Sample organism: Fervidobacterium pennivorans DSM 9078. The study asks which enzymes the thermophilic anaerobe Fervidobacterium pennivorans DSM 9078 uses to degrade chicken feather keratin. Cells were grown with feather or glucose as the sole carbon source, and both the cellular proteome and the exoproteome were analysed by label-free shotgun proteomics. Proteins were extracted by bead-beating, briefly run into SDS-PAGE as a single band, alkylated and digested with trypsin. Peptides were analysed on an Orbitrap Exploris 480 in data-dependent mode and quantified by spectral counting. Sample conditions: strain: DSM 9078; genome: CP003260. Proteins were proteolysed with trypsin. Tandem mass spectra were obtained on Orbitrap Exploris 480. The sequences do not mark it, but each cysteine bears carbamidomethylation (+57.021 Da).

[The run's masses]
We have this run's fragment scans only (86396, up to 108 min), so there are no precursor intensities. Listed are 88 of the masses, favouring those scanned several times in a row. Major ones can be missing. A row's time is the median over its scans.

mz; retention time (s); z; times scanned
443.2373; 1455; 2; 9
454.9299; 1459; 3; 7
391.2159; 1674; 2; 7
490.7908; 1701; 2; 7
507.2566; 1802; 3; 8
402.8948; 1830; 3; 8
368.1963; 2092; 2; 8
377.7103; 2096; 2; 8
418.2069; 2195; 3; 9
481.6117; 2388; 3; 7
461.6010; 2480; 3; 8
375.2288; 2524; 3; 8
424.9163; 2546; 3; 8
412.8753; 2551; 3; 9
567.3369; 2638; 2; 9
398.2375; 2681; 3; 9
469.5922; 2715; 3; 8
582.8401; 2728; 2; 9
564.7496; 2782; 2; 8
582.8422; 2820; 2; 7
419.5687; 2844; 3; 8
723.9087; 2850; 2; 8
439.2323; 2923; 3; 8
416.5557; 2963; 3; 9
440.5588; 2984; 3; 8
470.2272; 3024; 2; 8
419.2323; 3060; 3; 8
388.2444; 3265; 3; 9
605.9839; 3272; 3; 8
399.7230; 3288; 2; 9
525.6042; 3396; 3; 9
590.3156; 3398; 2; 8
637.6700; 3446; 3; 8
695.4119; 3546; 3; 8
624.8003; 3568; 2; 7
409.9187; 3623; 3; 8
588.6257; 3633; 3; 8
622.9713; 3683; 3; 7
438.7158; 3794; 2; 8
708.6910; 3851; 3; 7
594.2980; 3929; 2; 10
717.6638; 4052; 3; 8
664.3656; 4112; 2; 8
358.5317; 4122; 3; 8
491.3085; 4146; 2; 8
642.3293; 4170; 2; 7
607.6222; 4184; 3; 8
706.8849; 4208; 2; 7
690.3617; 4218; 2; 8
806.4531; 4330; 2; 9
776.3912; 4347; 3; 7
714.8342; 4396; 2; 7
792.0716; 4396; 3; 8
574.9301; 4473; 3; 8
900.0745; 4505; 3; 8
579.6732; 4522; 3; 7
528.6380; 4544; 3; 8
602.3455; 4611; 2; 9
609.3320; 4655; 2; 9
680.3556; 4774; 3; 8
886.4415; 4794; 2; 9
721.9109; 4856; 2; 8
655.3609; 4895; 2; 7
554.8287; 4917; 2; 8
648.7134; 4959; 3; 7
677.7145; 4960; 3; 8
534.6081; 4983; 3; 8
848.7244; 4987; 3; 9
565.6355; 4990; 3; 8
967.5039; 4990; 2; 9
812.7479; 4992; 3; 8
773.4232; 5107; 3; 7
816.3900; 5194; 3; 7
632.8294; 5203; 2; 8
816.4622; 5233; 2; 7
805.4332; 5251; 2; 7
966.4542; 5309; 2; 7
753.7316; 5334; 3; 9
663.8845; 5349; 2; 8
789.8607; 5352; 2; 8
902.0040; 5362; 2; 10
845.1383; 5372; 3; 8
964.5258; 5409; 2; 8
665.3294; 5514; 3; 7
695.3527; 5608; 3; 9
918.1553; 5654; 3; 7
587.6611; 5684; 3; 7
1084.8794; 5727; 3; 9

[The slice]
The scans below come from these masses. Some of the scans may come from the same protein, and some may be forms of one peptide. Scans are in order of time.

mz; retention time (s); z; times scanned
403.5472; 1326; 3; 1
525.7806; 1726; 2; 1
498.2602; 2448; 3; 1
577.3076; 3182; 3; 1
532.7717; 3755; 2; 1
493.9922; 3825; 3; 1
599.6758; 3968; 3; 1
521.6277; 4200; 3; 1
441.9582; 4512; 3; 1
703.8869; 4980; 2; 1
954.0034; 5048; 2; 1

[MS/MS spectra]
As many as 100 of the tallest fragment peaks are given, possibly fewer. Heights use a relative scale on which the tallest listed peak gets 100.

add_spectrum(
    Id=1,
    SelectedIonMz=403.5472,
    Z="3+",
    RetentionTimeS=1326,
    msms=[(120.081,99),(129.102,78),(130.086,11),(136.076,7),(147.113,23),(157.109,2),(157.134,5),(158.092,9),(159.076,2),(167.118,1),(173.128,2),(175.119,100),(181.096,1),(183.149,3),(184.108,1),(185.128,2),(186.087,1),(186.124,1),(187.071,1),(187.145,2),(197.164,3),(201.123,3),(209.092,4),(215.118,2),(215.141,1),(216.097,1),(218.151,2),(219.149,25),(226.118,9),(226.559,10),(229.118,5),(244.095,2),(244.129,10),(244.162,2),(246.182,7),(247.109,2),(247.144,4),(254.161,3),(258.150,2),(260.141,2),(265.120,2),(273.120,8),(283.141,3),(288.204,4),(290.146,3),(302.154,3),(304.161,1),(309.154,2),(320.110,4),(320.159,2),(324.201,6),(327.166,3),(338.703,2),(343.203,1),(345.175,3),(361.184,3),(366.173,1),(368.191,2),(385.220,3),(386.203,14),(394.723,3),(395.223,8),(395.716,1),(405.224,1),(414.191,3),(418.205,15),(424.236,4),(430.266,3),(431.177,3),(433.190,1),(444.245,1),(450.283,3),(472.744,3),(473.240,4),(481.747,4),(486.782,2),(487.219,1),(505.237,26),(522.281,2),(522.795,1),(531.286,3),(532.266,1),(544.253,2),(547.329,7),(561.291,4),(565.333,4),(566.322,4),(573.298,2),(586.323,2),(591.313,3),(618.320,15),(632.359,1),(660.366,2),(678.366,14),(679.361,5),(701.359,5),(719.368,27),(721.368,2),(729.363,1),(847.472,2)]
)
Ion assignments: 120.081 [Imm-F], 157.109 [y1-H2O], 158.092 [y1-NH3], 159.076 [int(GE-CO)], 173.128 [int(LS-CO)], 175.119 [y1], 181.096 [y3^2+], 187.071 [int(GE)], 187.145 [int(TL-CO)], 201.123 [int(LS)], 215.141 [int(TL)], 219.149 [a2], 244.095 [int(GGE)], 244.129 [int(DK)], 247.144 [b2], 304.161 [y2], 327.166 [int(DKT-H2O)], 345.175 [int(DKT)], 361.184 [y3], 418.205 [y4], 424.236 [y8^2+], 430.266 [int(KTLS)], 444.245 [int(VDKT)], 472.744 [y9-H2O^2+], 473.240 [b4-NH3], 481.747 [y9^2+], 505.237 [y5], 522.281 [y10-H2O^2+], 531.286 [y10^2+], 573.298 [b5-H2O], 591.313 [b5], 618.320 [y6], 701.359 [y7-H2O], 719.368 [y7]
ID: FVDKTLSGGER, probability 0.99
From: ABC-type transport system involved in Fe-S cluster assembly, ATPase component (Ferpe_0527, H9UAX2)

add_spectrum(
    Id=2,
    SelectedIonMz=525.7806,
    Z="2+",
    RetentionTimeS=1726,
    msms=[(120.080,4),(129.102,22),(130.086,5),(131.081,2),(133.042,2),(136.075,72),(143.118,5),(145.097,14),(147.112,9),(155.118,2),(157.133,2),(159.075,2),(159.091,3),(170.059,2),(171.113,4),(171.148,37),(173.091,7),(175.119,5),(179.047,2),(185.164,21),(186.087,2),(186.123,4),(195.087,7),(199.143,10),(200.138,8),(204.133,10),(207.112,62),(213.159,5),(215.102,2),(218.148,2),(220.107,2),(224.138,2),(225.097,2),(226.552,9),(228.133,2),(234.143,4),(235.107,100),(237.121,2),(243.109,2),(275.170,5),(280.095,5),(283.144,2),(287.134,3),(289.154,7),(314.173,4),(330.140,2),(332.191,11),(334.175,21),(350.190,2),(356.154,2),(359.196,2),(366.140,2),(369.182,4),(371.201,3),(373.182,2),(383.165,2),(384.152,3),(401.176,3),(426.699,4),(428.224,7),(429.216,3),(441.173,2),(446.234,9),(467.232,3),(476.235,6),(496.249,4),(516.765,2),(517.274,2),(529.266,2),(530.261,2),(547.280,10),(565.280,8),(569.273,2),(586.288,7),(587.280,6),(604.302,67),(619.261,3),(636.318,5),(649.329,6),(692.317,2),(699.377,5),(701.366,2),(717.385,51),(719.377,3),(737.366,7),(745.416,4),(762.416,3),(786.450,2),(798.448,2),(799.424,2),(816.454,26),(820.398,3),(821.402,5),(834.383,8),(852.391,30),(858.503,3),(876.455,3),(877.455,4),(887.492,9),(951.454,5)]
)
Ion assignments: 129.102 [y1-H2O], 130.086 [y1-NH3], 131.081 [int(GT-CO)], 136.075 [Imm-Y], 143.118 [int(AV-CO)], 147.112 [y1], 159.075 [int(GT)], 171.113 [int(AV)], 185.164 [int(VI-CO)], 186.087 [int(GAG)], 186.123 [y2-H2O], 204.133 [y2], 207.112 [a2], 213.159 [int(VI)], 235.107 [b2], 243.109 [int(NGA)], 275.170 [y3], 330.140 [int(GTNG)], 332.191 [y4], 334.175 [b3], 350.190 [y8-H2O^2+], 359.196 [y8^2+], 446.234 [y5], 529.266 [y6-H2O], 547.280 [y6], 586.288 [y7-H2O], 587.280 [y7-NH3], 604.302 [y7], 699.377 [y8-H2O], 701.366 [b7-H2O], 717.385 [y8], 798.448 [y9-H2O], 799.424 [y9-NH3], 816.454 [y9], 887.492 [y10]
ID: YAVIGTNGAGK, probability 0.99
From: ABC-type transport system involved in Fe-S cluster assembly, ATPase component (Ferpe_0527, H9UAX2)

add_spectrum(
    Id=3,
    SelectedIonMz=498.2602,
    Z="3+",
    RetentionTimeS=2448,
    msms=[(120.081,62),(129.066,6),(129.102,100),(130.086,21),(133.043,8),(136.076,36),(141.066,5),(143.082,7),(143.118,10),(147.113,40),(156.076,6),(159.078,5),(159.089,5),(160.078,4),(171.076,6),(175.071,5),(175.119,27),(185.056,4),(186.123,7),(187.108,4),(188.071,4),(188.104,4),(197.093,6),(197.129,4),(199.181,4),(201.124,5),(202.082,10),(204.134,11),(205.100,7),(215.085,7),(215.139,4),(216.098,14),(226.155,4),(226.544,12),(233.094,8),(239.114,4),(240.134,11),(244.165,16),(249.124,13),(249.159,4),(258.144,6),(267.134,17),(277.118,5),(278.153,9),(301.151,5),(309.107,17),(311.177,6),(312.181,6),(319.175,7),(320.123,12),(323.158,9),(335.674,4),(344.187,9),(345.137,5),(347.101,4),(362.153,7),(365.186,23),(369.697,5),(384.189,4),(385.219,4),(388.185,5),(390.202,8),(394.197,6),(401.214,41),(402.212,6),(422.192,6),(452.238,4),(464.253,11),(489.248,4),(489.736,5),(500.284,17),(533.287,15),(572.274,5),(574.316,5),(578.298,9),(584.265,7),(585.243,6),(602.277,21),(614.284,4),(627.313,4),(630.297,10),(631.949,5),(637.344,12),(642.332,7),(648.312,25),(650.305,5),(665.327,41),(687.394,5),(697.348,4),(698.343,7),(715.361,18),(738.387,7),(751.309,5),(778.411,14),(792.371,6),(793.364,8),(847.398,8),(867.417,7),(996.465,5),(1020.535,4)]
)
Ion assignments: 129.102 [y1-H2O], 130.086 [y1-NH3], 147.113 [y1], 188.104 [a2], 216.098 [b2], 278.153 [y2], 301.151 [int(SNV)], 345.137 [b3], 365.186 [y3], 388.185 [int(SNVS)], 464.253 [y4], 578.298 [y5], 584.265 [b5-H2O], 602.277 [b5], 665.327 [y6], 697.348 [b6-H2O], 715.361 [b6], 778.411 [y7], 1020.535 [y9]
ID: TNEKEILSNVSMK, probability 0.99
From: ABC-type transport system involved in Fe-S cluster assembly, ATPase component (Ferpe_0527, H9UAX2)

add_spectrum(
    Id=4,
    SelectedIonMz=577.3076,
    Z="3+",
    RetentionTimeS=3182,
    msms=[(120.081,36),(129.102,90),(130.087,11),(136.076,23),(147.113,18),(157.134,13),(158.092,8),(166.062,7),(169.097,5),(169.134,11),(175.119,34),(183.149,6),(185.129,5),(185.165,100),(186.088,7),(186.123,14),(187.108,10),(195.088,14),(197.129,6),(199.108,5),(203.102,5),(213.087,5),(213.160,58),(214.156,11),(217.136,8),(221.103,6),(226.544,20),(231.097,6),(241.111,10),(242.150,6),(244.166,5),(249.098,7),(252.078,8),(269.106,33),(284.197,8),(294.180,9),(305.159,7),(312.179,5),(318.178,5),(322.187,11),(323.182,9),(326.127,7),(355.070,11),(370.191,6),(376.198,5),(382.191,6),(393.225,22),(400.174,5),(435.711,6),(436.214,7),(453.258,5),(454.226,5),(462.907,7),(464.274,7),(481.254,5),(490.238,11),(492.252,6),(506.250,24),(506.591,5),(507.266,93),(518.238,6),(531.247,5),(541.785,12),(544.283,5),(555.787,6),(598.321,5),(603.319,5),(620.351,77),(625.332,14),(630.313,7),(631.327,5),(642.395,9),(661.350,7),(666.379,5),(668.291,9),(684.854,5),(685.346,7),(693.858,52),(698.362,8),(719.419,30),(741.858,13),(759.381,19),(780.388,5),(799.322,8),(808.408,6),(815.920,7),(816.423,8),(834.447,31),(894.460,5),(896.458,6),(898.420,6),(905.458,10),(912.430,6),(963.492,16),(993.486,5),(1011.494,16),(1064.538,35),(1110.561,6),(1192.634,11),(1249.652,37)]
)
Ion assignments: 120.081 [Imm-F], 158.092 [y1-NH3], 175.119 [y1], 185.165 [a2], 186.088 [int(NA)], 186.123 [int(GK)], 195.088 [int(HG)], 203.102 [int(TE-CO)], 213.087 [int(TE-H2O)], 213.160 [b2], 231.097 [int(TE)], 241.111 [int(MH-CO)], 269.106 [int(MH)], 305.159 [y2-NH3], 322.187 [y2], 323.182 [int(HGK)], 326.127 [int(MHG)], 376.198 [y3-NH3], 382.191 [int(LMH)], 393.225 [y3], 454.226 [int(MHGK)], 462.907 [y12^3+], 481.254 [b4], 490.238 [y4-NH3], 506.250 [b9^2+], 506.591 [y13^3+], 507.266 [y4], 544.283 [y14^3+], 555.787 [b10^2+], 603.319 [y5-NH3], 620.351 [y5], 625.332 [y11^2+], 666.379 [b6], 684.854 [y12-H2O^2+], 685.346 [y12-NH3^2+], 693.858 [y12^2+], 719.419 [y6], 759.381 [y13^2+], 815.920 [y14^2+], 816.423 [y14^2+ M+1], 834.447 [y7], 896.458 [b8], 963.492 [y8], 993.486 [b9-H2O], 1011.494 [b9], 1064.538 [y9], 1110.561 [b10], 1192.634 [y10], 1249.652 [y11]
ID: VLMHGKTEDVLNAFR, probability 0.99
From: ABC-type transport system involved in Fe-S cluster assembly, ATPase component (Ferpe_0527, H9UAX2)

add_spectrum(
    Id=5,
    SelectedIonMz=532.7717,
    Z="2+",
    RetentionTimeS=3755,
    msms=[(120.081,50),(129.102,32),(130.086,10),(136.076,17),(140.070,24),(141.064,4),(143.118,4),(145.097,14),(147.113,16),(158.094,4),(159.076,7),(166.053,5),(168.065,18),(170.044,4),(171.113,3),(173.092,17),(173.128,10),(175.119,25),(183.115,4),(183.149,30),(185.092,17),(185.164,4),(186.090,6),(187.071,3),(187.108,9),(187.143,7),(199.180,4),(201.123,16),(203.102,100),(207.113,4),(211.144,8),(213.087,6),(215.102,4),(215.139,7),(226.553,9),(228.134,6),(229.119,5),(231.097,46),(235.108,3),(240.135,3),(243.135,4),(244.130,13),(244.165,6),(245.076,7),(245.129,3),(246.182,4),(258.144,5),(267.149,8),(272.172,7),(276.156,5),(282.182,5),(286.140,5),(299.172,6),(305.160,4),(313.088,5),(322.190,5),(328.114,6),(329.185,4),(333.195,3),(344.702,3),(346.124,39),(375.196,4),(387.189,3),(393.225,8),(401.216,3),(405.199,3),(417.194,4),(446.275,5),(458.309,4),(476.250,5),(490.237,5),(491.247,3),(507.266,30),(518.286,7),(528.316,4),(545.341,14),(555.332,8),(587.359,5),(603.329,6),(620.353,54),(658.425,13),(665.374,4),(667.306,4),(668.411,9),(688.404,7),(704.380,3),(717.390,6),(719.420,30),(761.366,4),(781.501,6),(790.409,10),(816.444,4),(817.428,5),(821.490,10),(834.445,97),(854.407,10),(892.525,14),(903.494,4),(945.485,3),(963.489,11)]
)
Relative to scan 4, this peptide measures about 665.37 Da lighter. Recurring here: that scan's y1, y2, y3, y4, y5, y6, y7 and y8. Shifted by that mass: scan 4's b9 to 346.124 (b3 here).
Ion assignments: 120.081 [Imm-F], 158.094 [y1-NH3], 175.119 [y1], 187.108 [int(DV-CO)], 203.102 [a2], 213.087 [b2-H2O], 215.102 [int(DV)], 228.134 [int(LN)], 231.097 [b2], 245.076 [int(ED)], 299.172 [int(LNA)], 305.160 [y2-NH3], 322.190 [y2], 328.114 [b3-H2O], 346.124 [b3], 393.225 [y3], 490.237 [y4-NH3], 507.266 [y4], 603.329 [y5-NH3], 620.353 [y5], 719.420 [y6], 834.445 [y7], 945.485 [y8-H2O], 963.489 [y8]
ID: TEDVLNAFR, probability 0.99
From: ABC-type transport system involved in Fe-S cluster assembly, ATPase component (Ferpe_0527, H9UAX2)

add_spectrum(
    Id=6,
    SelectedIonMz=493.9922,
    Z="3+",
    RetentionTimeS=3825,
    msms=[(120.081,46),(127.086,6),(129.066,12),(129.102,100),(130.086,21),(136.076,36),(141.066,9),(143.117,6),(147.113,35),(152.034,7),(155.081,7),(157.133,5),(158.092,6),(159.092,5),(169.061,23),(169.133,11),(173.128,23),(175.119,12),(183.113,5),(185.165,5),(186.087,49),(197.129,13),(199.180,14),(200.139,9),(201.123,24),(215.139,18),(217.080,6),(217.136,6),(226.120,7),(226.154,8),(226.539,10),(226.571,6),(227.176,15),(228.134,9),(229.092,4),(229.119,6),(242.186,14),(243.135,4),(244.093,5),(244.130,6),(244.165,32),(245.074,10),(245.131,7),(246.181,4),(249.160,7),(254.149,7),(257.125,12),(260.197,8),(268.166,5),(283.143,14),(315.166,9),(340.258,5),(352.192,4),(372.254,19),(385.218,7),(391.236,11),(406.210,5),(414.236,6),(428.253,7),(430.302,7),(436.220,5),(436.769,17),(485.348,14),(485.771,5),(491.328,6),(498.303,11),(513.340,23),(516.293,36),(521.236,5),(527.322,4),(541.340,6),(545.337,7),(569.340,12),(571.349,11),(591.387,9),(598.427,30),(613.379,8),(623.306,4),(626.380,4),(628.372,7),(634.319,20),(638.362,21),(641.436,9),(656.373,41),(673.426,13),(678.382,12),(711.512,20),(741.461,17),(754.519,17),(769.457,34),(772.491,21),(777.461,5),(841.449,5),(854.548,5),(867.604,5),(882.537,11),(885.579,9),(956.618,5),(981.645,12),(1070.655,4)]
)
Ion assignments: 120.081 [b2-NH3^2+], 129.102 [y1-H2O], 130.086 [y1-NH3], 147.113 [y1], 226.154 [y2-H2O], 244.165 [y2], 340.258 [int(IIL)], 385.218 [b3], 485.348 [y4], 498.303 [b4], 569.340 [b5], 598.427 [y5], 638.362 [b6-H2O], 656.373 [b6], 711.512 [y6], 741.461 [a7], 769.457 [b7], 854.548 [a8], 882.537 [b8]
ID: RVELASIILLKPK, probability 0.99
From: ABC-type transport system involved in Fe-S cluster assembly, ATPase component (Ferpe_0527, H9UAX2)

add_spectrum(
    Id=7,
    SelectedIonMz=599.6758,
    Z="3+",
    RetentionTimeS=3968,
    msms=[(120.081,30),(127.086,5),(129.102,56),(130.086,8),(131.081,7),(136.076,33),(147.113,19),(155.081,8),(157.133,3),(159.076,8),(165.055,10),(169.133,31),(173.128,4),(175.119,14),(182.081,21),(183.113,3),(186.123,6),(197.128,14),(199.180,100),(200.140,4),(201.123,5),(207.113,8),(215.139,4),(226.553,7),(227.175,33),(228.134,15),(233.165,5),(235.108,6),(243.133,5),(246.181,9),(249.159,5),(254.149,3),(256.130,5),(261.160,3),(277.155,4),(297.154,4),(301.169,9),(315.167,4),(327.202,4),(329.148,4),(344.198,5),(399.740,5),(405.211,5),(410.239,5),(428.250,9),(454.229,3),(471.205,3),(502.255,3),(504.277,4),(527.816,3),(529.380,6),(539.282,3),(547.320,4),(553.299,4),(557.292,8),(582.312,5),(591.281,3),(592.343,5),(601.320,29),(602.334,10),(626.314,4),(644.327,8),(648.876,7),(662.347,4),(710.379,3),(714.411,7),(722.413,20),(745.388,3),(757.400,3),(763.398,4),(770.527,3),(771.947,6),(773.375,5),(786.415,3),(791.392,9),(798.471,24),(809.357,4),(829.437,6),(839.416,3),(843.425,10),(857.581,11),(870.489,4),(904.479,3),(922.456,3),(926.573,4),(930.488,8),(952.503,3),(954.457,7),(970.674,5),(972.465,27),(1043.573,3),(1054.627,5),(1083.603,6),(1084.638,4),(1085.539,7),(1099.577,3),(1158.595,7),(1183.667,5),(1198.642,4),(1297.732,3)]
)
Ion assignments: 175.119 [y1], 199.180 [a2], 227.175 [b2], 301.169 [y5^2+], 405.211 [y3], 504.277 [y4], 714.411 [y6], 829.437 [y7], 930.488 [y8], 1043.573 [y9], 1083.603 [b10], 1158.595 [y10]
ID: ILLNGKDITDLPVTER, probability 0.99
From: ABC-type transport system involved in Fe-S cluster assembly, ATPase component (Ferpe_0527, H9UAX2)

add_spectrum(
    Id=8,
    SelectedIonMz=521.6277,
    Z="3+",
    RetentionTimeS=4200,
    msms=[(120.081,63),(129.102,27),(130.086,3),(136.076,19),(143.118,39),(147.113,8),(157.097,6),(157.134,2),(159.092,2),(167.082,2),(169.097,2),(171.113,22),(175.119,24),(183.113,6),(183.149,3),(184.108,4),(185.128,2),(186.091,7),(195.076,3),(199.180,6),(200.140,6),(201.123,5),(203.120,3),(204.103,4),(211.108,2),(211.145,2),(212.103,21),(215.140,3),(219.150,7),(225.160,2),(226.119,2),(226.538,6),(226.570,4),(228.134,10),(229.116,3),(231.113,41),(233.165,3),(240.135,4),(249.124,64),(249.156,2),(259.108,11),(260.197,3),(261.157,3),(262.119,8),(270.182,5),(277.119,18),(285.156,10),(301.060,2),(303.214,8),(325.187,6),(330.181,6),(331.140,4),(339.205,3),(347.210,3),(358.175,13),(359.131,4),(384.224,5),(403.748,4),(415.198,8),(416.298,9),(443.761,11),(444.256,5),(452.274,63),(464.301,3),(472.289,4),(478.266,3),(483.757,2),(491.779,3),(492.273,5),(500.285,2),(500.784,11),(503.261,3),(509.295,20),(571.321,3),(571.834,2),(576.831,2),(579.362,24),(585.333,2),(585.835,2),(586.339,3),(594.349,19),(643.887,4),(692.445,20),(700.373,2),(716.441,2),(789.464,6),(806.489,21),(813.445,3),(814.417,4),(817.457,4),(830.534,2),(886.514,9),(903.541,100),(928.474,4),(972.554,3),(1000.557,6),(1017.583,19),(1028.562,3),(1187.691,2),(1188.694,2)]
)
Ion assignments: 120.081 [Imm-F], 129.102 [int(VG-CO)], 136.076 [Imm-Y], 143.118 [int(GL-CO)], 157.097 [int(VG)], 171.113 [int(GL)], 175.119 [y1], 184.108 [int(NP-CO)], 200.140 [y3-NH3^2+], 212.103 [int(NP)], 228.134 [int(LN)], 249.124 [a2], 259.108 [b2-H2O], 270.182 [int(VGL)], 277.119 [b2], 285.156 [int(GLN)], 303.214 [y2], 325.187 [int(LNP)], 358.175 [b3-H2O], 384.224 [int(VGLN)], 403.748 [y6^2+], 415.198 [b4-H2O], 416.298 [y3], 443.761 [y7-NH3^2+], 452.274 [y7^2+], 500.784 [y8-NH3^2+], 509.295 [y8^2+], 579.362 [y4], 585.835 [y10-NH3^2+], 594.349 [y10^2+], 643.887 [y11^2+], 692.445 [y5], 789.464 [y6-NH3], 806.489 [y6], 886.514 [y7-NH3], 903.541 [y7], 1000.557 [y8-NH3], 1017.583 [y8], 1187.691 [y10], 1188.694 [y10 M+1]
ID: EFVGLNPNLYLKR, probability 0.99
From: ABC-type transport system involved in Fe-S cluster assembly, ATPase component (Ferpe_0527, H9UAX2)

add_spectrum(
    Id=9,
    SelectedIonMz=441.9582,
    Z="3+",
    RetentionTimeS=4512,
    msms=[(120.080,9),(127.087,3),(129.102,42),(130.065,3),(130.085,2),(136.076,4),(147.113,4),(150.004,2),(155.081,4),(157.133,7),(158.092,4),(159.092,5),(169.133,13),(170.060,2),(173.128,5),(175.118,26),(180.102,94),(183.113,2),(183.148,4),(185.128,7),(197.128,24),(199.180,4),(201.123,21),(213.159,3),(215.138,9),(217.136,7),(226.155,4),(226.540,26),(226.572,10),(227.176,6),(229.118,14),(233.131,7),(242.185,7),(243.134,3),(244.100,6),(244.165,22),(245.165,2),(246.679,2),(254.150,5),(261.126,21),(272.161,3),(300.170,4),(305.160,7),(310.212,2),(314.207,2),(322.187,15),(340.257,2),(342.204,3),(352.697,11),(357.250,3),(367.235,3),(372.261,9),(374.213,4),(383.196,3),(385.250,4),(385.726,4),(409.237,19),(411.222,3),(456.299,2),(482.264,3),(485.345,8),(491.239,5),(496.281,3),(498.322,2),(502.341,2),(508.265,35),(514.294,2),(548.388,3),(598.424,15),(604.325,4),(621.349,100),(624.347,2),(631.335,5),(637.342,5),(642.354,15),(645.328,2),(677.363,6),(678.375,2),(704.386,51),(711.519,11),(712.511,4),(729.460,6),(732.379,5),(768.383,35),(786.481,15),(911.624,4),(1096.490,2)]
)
Against scan 6, this peptide measures about 156.10 Da lighter. Recurring here: scan 6's y1, y2, y4, y5 and y6. Moved by the same mass: that scan's b3 to 229.118 (b2 here), b4 to 342.204 (b3 here).
Ion assignments: 129.102 [y1-H2O], 130.085 [y1-NH3], 147.113 [y1], 201.123 [a2], 226.155 [y2-H2O], 229.118 [b2], 244.165 [y2], 314.207 [a3], 342.204 [b3], 372.261 [y3], 482.264 [b5-H2O], 485.345 [y4], 548.388 [y10^2+], 598.424 [y5], 711.519 [y6], 911.624 [y8]
ID: VELASIILLKPK, probability 0.90
From: ABC-type transport system involved in Fe-S cluster assembly, ATPase component (Ferpe_0527, H9UAX2)

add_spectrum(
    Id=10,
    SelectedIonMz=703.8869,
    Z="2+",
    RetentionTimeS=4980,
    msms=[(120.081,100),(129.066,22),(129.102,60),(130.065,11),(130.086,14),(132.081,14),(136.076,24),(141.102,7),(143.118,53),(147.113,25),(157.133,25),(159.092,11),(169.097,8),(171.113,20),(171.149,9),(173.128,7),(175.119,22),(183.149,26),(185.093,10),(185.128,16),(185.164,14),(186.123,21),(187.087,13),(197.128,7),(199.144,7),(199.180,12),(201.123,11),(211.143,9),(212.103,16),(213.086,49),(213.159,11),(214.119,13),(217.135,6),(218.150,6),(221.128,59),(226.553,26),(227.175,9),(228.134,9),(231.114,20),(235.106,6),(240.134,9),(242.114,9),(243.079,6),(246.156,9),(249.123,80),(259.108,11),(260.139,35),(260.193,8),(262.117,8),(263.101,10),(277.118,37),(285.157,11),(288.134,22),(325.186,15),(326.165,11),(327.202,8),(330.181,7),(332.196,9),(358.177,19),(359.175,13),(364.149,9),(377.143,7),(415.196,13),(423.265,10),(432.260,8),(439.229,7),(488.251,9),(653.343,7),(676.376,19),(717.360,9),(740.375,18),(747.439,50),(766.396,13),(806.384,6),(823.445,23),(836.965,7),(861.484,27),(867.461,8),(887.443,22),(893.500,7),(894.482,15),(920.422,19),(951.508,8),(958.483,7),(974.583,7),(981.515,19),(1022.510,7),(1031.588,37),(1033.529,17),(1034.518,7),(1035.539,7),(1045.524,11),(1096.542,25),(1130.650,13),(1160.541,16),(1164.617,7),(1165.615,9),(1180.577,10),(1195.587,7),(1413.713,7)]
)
Relative to scan 8, the neutral mass is about 156.10 Da lighter. Recurring here: that scan's b2. Shifted by that mass: that scan's y2 to 147.113 (y1 here), y3 to 260.193 (y2 here), y4 to 423.265 (y3 here), y7 to 747.439 (y6 here), y8 to 861.484 (y7 here).
Ion assignments: 120.081 [Imm-F], 129.102 [y1-H2O], 130.086 [y1-NH3], 136.076 [Imm-Y], 147.113 [y1], 249.123 [a2], 259.108 [b2-H2O], 260.193 [y2], 277.118 [b2], 285.157 [int(GLN)], 325.186 [int(LNP)], 358.177 [b3-H2O], 415.196 [b4-H2O], 423.265 [y3], 439.229 [int(LNPN)], 488.251 [int(PNLY)], 747.439 [y6], 861.484 [y7], 1031.588 [y9], 1130.650 [y10]
ID: EFVGLNPNLYLK, probability 0.99
From: ABC-type transport system involved in Fe-S cluster assembly, ATPase component (Ferpe_0527, H9UAX2)

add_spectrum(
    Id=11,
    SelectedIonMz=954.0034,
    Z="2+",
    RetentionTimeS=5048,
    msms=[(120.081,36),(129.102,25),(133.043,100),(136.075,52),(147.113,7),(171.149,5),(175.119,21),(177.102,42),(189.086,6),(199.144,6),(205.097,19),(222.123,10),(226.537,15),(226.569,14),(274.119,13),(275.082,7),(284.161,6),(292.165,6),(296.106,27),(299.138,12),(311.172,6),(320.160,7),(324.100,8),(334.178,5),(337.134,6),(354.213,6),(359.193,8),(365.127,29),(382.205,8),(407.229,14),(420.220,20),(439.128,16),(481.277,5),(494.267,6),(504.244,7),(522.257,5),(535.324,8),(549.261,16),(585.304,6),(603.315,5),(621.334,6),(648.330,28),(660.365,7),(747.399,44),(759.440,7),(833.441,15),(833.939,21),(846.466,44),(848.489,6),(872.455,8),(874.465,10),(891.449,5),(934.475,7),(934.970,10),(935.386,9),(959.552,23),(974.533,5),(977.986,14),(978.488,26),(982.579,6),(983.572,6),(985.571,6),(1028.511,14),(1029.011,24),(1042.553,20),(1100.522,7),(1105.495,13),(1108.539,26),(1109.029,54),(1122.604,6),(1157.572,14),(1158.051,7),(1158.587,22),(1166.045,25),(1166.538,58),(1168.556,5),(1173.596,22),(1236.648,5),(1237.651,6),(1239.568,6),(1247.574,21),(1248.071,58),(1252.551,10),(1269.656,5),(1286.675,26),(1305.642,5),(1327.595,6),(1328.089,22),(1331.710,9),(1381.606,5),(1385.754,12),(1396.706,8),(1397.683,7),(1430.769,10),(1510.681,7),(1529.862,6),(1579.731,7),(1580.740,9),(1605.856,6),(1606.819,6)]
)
Ion assignments: 129.102 [y1-H2O], 136.075 [Imm-Y], 147.113 [y1], 189.086 [b2], 284.161 [b3-H2O], 292.165 [y2-H2O], 359.193 [b4], 407.229 [y3], 504.244 [b5-H2O], 522.257 [b5], 535.324 [y4], 603.315 [b6-H2O], 621.334 [b6], 872.455 [y7], 1042.553 [y9], 1122.604 [b11], 1173.596 [y10], 1269.656 [y11-NH3], 1286.675 [y11], 1385.754 [y12], 1605.856 [y14]
ID: STIGYVIMGLSSYKPYK, probability 0.99
From: ABC-type transport system involved in Fe-S cluster assembly, ATPase component (Ferpe_0527, H9UAX2)
Further peaks fit a co-eluting peptide: GFCYDCTSSDRICNYLVVVESSAR [z=3] - 175.119 [y1], 205.097 [b2], 365.127 [b3], 420.220 [y4], 549.261 [y5], 648.330 [y6], 747.399 [y7], 846.466 [y8], 959.552 [y9]

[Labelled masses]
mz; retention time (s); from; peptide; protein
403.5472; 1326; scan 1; FVDKTLSGGER; ABC-type transport system involved in Fe-S cluster assembly, ATPase component (H9UAX2)
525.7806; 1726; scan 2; YAVIGTNGAGK; ABC-type transport system involved in Fe-S cluster assembly, ATPase component (H9UAX2)
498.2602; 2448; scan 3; TNEKEILSNVSMK; ABC-type transport system involved in Fe-S cluster assembly, ATPase component (H9UAX2)
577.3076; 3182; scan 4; VLMHGKTEDVLNAFR; ABC-type transport system involved in Fe-S cluster assembly, ATPase component (H9UAX2)
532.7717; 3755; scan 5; TEDVLNAFR; ABC-type transport system involved in Fe-S cluster assembly, ATPase component (H9UAX2)
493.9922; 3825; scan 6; RVELASIILLKPK; ABC-type transport system involved in Fe-S cluster assembly, ATPase component (H9UAX2)
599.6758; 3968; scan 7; ILLNGKDITDLPVTER; ABC-type transport system involved in Fe-S cluster assembly, ATPase component (H9UAX2)
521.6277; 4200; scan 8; EFVGLNPNLYLKR; ABC-type transport system involved in Fe-S cluster assembly, ATPase component (H9UAX2)
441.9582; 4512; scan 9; VELASIILLKPK; ABC-type transport system involved in Fe-S cluster assembly, ATPase component (H9UAX2)
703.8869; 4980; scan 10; EFVGLNPNLYLK; ABC-type transport system involved in Fe-S cluster assembly, ATPase component (H9UAX2)
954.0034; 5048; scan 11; STIGYVIMGLSSYKPYK; ABC-type transport system involved in Fe-S cluster assembly, ATPase component (H9UAX2)

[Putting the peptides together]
- Scans 1, 2, 3, 4, 5, 6, 7, 8, 9, 10 and 11: 11 peptides of ABC-type transport system involved in Fe-S cluster assembly, ATPase component (Ferpe_0527, H9UAX2). These scans cover residues 11-23, 30-57, 60-75, 117-140, 142-154 and 211-225 of its 244 residues.